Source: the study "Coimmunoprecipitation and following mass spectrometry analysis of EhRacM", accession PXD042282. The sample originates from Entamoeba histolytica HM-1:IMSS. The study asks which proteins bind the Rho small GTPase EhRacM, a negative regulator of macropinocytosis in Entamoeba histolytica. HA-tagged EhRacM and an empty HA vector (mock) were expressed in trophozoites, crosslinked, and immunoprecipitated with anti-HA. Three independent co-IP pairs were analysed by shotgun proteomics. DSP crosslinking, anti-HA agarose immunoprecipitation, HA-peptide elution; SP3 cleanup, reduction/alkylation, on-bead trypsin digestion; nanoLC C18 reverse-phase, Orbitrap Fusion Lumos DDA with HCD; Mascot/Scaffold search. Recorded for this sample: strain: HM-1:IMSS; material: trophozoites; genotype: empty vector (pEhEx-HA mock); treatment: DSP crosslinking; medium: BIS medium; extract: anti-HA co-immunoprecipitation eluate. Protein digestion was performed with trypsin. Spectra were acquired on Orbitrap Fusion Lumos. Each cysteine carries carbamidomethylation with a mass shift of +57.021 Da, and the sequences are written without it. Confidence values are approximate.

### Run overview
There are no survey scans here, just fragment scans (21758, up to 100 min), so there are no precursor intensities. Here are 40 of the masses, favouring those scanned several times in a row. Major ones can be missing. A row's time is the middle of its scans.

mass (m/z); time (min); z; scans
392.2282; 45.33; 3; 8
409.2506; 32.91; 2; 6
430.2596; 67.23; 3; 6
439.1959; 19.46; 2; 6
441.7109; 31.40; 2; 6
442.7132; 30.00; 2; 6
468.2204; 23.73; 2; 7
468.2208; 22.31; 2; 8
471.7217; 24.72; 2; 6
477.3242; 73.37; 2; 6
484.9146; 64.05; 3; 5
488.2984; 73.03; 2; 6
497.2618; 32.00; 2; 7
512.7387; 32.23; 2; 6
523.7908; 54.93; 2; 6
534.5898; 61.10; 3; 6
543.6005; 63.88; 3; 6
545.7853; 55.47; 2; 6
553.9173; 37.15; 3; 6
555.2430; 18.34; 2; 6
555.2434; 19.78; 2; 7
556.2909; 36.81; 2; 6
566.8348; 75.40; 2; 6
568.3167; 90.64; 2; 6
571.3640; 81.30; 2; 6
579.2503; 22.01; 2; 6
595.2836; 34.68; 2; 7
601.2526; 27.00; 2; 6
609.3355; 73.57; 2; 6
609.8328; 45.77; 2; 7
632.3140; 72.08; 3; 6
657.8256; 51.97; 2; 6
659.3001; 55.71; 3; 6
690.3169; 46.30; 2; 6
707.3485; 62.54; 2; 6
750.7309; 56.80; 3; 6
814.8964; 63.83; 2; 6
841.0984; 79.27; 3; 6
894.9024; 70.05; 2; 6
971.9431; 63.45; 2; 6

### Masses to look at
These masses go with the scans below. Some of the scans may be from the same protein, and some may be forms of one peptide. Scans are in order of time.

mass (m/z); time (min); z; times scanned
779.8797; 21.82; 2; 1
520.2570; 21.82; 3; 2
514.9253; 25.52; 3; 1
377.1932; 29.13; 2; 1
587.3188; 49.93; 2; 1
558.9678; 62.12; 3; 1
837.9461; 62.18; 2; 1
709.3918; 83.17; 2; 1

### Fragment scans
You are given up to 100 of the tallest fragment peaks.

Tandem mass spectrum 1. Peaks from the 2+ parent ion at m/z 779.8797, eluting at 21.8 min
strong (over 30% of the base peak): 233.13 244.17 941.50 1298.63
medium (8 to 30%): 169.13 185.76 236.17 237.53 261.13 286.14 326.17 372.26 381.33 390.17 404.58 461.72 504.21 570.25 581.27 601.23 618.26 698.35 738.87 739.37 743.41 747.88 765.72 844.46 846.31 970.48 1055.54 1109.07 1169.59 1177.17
Labelled peaks:
244.17 → y2
372.26 → y3
743.41 → y7
844.46 → y8
941.50 → y9
1055.54 → y10
1169.59 → y11
1298.63 → y12
261.13 → b2
390.17 → b3
504.21 → b4
618.26 → b5
326.17 → b3-CH4SO
601.23 → b5-NH3
233.13 → a2
747.88 → precursor-CH4SO 2+
570.25 → PTGAQD internal
First choice: M[+15.9949]IENNPTGAQDKPK
Probability correct: 99%

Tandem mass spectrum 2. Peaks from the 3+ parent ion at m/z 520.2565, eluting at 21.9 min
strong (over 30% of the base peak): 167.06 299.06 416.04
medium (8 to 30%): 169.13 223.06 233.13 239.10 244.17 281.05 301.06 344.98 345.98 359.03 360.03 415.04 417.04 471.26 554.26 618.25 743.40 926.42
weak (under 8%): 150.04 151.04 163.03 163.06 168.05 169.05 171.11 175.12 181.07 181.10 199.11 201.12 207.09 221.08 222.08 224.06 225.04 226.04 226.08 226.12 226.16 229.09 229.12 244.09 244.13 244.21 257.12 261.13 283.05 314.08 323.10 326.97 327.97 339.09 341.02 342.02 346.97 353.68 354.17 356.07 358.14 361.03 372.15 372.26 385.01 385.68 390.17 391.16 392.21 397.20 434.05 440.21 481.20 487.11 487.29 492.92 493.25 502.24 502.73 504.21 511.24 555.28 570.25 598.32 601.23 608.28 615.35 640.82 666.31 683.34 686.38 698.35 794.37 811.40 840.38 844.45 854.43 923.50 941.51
The same neutral mass as scan 1, at another charge and at about the same time. The peaks in common include scan 1's b3, b4, b5, y2, y3, y7, y8 and y9.
Labelled peaks:
244.17 → y2
372.26 → y3
487.29 → y4
615.35 → y5
686.38 → y6
743.40 → y7
844.45 → y8
941.51 → y9
471.26 → y9 2+
261.13 → b2
390.17 → b3
504.21 → b4
618.25 → b5
226.16 → y2-H2O
598.32 → y5-NH3
923.50 → y9-H2O
640.82 → y12-H2O 2+
440.21 → b4-CH4SO
554.26 → b5-CH4SO
601.23 → b5-NH3
233.13 → a2
257.12 → GAQ internal
358.14 → ENN internal
372.15 → GAQD internal
570.25 → PTGAQD internal
First choice: M[+15.9949]IENNPTGAQDKPK
Probability correct: 99%
Apparently also in the isolation window: IDQQYSGTK, charge 2, m/z 520.26; its peaks: b2 229.12, y4 392.21, y5 555.28, y6 683.34, y7 811.40, y8 926.42

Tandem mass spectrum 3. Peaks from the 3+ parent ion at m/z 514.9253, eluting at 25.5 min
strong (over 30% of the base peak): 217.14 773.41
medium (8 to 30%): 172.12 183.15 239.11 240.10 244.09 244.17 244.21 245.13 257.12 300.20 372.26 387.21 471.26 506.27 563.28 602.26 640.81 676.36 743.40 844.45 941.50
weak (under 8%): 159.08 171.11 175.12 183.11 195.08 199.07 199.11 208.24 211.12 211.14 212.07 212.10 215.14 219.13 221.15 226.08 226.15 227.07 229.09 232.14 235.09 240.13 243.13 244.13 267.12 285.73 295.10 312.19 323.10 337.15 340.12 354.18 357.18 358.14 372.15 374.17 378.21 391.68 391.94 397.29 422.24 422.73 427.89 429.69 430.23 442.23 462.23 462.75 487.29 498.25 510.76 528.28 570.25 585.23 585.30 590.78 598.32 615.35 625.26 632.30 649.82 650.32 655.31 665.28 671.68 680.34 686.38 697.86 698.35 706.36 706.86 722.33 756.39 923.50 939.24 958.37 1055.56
Relative to scan 1, the neutral mass is about 15.99 Da lighter. Shared peaks include that scan's y2, y3, y7, y8, y9 and y10. Shifted by that mass: scan 1's b2 to 245.13, b3 to 374.17, b5 to 602.26.
Labelled peaks:
244.17 → y2
372.26 → y3
487.29 → y4
615.35 → y5
686.38 → y6
743.40 → y7
844.45 → y8
422.73 → y8 2+
941.50 → y9
471.26 → y9 2+
1055.56 → y10
528.28 → y10 2+
585.30 → y11 2+
649.82 → y12 2+
706.36 → y13 2+
245.13 → b2
374.17 → b3
602.26 → b5
226.15 → y2-H2O
598.32 → y5-NH3
923.50 → y9-H2O
640.81 → y12-H2O 2+
585.23 → b5-NH3
217.14 → a2
340.12 → ENN-H2O internal
357.18 → IEN internal
358.14 → ENN internal
372.15 → GAQD internal
570.25 → PTGAQD internal
650.32 → y12 2+ 13C
706.86 → y13 2+ 13C
First choice: MIENNPTGAQDKPK
Probability correct: 99%
Apparently also in the isolation window: QQPLTTEGR, charge 2, m/z 515.27; its peaks: y1 175.12, y2 232.14, b2 257.12, b3 354.18, y4 462.23, y5 563.28, y6 676.36, y7 773.41

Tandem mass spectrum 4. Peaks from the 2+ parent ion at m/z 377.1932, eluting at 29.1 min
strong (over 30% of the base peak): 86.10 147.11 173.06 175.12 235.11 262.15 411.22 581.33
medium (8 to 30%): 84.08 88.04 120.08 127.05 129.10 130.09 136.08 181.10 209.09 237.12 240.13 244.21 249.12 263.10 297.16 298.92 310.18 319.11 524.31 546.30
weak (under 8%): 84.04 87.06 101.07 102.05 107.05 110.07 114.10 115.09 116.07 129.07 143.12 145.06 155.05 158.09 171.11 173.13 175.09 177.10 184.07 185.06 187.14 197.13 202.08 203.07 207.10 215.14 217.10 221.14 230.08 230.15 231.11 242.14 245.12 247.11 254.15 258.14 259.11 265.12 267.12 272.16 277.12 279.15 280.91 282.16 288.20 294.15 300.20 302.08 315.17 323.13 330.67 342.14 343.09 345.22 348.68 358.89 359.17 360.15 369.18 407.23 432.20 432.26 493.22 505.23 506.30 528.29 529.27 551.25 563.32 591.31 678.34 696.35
Labelled peaks:
147.11 → y1
310.18 → y2
411.22 → y3
524.31 → y4
581.33 → y5
696.35 → y6
348.68 → y6 2+
173.06 → b2
230.08 → b3
129.10 → y1-H2O
130.09 → y1-NH3
506.30 → y4-H2O
563.32 → y5-H2O
282.16 → y5-H2O 2+
678.34 → y6-H2O
155.05 → b2-H2O
145.06 → a2
202.08 → a3
254.15 → GLT-H2O internal
272.16 → GLT internal
84.08 → imm. K-NH3
86.10 → imm. L/I
136.08 → imm. Y
First choice: GN[+0.9840]GLTYK
Probability correct: 99%

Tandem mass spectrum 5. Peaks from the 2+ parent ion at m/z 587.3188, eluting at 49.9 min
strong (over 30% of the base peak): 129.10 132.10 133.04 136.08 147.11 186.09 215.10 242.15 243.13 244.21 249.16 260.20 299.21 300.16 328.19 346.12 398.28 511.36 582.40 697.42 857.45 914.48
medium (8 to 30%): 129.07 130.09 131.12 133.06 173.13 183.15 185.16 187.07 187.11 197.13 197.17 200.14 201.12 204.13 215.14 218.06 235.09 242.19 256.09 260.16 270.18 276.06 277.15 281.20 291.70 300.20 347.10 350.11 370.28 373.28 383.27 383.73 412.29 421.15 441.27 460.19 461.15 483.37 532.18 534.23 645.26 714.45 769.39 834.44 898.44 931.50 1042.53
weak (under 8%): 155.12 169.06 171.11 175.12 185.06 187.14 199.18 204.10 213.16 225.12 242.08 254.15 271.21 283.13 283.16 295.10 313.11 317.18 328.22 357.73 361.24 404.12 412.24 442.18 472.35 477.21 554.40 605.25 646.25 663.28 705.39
Labelled peaks:
132.10 → y1
260.16 → y2
317.18 → y3
477.21 → y4
663.28 → y6
200.14 → b2
299.21 → b3
398.28 → b4
511.36 → b5
582.40 → b6
291.70 → b6 2+
697.42 → b7
857.45 → b8
914.48 → b9
1042.53 → b10
242.15 → y2-H2O
243.13 → y2-NH3
300.16 → y3-NH3
460.19 → y4-NH3
645.26 → y6-H2O
646.25 → y6-NH3
281.20 → b3-H2O
271.21 → a3
370.28 → a4
483.37 → a5
554.40 → a6
270.18 → AVV internal
346.12 → CGQ internal
347.10 → ADC internal
383.27 → AVVI internal
404.12 → ADCG internal
461.15 → DCGQ internal
133.04 → imm. C(cam)
First choice: KAVVIADCGQL
Probability correct: 99%

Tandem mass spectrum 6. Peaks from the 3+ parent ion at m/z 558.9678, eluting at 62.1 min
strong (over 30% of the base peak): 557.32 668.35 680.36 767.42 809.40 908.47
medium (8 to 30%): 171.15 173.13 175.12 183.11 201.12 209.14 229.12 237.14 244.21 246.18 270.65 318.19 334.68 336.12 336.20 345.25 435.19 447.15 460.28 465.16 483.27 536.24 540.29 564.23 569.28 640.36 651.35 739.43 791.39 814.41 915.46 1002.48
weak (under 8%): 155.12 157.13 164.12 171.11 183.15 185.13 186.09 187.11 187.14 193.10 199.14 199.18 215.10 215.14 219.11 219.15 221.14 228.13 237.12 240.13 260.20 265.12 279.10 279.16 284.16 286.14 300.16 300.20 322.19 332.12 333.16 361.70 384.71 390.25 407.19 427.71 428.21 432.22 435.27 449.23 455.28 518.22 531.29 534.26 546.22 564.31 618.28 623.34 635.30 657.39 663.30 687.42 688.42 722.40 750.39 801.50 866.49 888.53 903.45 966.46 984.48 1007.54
Labelled peaks:
246.18 → y2
345.25 → y3
173.13 → y3 2+
460.28 → y4
623.34 → y5
680.36 → y6
809.40 → y7
908.47 → y8
1007.54 → y9
237.14 → b2
336.20 → b3
483.27 → b4
540.29 → b5
270.65 → b5 2+
668.35 → b6
334.68 → b6 2+
767.42 → b7
866.49 → b8
791.39 → y7-H2O
318.19 → b3-H2O
750.39 → b7-NH3
209.14 → a2
455.28 → a4
640.36 → a6
739.43 → a7
171.15 → VV-CO internal
186.09 → GQ internal
187.11 → DV-CO internal
199.14 → VV internal
201.12 → VE-CO internal
215.10 → DV internal
228.13 → QV internal
229.12 → VE internal
279.10 → YD internal
286.14 → VEG internal
333.16 → FGQ internal
336.12 → GYD internal
432.22 → VFGQ internal
435.19 → GYDV internal
465.16 → EGYD internal
First choice: HVVFGQVVEGYDVVK
Probability correct: 99%

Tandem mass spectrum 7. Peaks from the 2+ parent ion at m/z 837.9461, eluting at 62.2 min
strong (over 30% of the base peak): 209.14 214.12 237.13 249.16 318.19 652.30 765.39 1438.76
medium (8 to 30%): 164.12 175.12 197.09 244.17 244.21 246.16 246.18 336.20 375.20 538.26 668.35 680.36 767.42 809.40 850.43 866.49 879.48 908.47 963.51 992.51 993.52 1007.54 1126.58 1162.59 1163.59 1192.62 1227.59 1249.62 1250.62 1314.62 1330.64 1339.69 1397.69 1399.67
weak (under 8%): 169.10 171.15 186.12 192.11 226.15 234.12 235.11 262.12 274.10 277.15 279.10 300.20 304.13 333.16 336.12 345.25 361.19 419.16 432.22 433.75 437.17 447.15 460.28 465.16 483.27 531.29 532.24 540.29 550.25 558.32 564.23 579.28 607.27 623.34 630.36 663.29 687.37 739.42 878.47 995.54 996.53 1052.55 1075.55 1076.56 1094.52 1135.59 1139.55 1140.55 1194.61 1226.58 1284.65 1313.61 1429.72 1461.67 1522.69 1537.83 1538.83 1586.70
The same neutral mass as scan 6, at another charge and at about the same time. The peaks in common include that scan's y2, y3, y4, y5, y6, y7, y8 and y9.
Labelled peaks:
246.18 → y2
345.25 → y3
460.28 → y4
623.34 → y5
680.36 → y6
809.40 → y7
908.47 → y8
1007.54 → y9
1135.59 → y10
1192.62 → y11
1339.69 → y12
1438.76 → y13
1537.83 → y14
237.13 → b2
336.20 → b3
483.27 → b4
540.29 → b5
668.35 → b6
767.42 → b7
866.49 → b8
433.75 → b8 2+
1052.55 → b10
1330.64 → b12
1429.72 → b13
318.19 → b3-H2O
1313.61 → b12-NH3
209.14 → a2
739.42 → a7
279.10 → YD internal
333.16 → FGQ internal
336.12 → GYD internal
432.22 → VFGQ internal
465.16 → EGYD internal
1538.83 → y14 13C
First choice: HVVFGQVVEGYDVVK
Probability correct: 99%
Apparently also in the isolation window: VNFSSM[+15.9949]NLINYEAR, charge 2, m/z 837.40; its peaks: y1 175.12, b2 214.12, y2 246.16, b3 361.19, y3 375.20, y4 538.26, y5 652.30, y6 765.39, y7 878.47, y8 992.51, y9 1139.55, y10 1226.58

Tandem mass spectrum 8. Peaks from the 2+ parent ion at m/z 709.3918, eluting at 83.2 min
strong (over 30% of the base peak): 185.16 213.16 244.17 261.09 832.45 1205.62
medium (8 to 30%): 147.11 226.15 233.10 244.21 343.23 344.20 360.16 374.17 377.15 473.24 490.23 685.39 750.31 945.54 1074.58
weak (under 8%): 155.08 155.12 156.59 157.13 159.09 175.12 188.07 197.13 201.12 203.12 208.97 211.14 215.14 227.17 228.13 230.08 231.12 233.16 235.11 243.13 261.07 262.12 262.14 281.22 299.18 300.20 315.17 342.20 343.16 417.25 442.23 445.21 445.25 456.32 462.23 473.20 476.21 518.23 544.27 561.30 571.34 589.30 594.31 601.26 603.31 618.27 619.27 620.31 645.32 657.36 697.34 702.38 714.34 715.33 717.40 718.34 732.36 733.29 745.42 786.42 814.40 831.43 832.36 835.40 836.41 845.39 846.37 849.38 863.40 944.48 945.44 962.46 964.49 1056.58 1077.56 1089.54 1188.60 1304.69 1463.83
Labelled peaks:
147.11 → y1
244.17 → y2
343.23 → y3
456.32 → y4
571.34 → y5
685.39 → y6
832.45 → y7
945.54 → y8
1074.58 → y9
1205.62 → y10
603.31 → y10 2+
1304.69 → y11
213.16 → b2
344.20 → b3
473.24 → b4
962.46 → b8
226.15 → y2-H2O
1056.58 → y9-H2O
1188.60 → y10-NH3
594.31 → y10-H2O 2+
945.44 → b8-NH3
185.16 → a2
445.25 → a4
197.13 → VP internal
203.12 → VM-CO internal
215.14 → EL-CO internal
230.08 → ND internal
231.12 → VM internal
233.10 → ME-CO internal
243.13 → EL internal
261.09 → ME internal
262.12 → FN internal
343.16 → NDI internal
360.16 → VME internal
374.17 → MEL internal
377.15 → FND internal
442.23 → NDIV internal
490.23 → LFND internal
First choice: IVMELFNDIVPK
Probability correct: 99%

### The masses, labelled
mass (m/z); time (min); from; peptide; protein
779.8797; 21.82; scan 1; M[+15.9949]IENNPTGAQDKPK; Peptidyl-prolyl cis-trans isomerase (A0A8U0WPD6)
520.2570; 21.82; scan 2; M[+15.9949]IENNPTGAQDKPK; Peptidyl-prolyl cis-trans isomerase (A0A8U0WPD6)
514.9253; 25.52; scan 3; MIENNPTGAQDKPK; Peptidyl-prolyl cis-trans isomerase (A0A8U0WPD6)
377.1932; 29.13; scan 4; GN[+0.9840]GLTYK; Peptidyl-prolyl cis-trans isomerase (A0A8U0WPD6)
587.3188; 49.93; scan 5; KAVVIADCGQL; Peptidyl-prolyl cis-trans isomerase (A0A8U0WPD6)
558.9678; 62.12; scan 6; HVVFGQVVEGYDVVK; Peptidyl-prolyl cis-trans isomerase (A0A8U0WPD6)
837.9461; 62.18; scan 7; HVVFGQVVEGYDVVK; Peptidyl-prolyl cis-trans isomerase (A0A8U0WPD6)
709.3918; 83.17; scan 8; IVMELFNDIVPK; Peptidyl-prolyl cis-trans isomerase (A0A8U0WPD6)

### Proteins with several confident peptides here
- Scans 1, 2, 3, 4, 5, 6, 7 and 8: 5 peptides of Peptidyl-prolyl cis-trans isomerase (EHI_125840, A0A8U0WPD6). These scans cover residues 20-31, 45-51 and 128-167 of its 167 residues.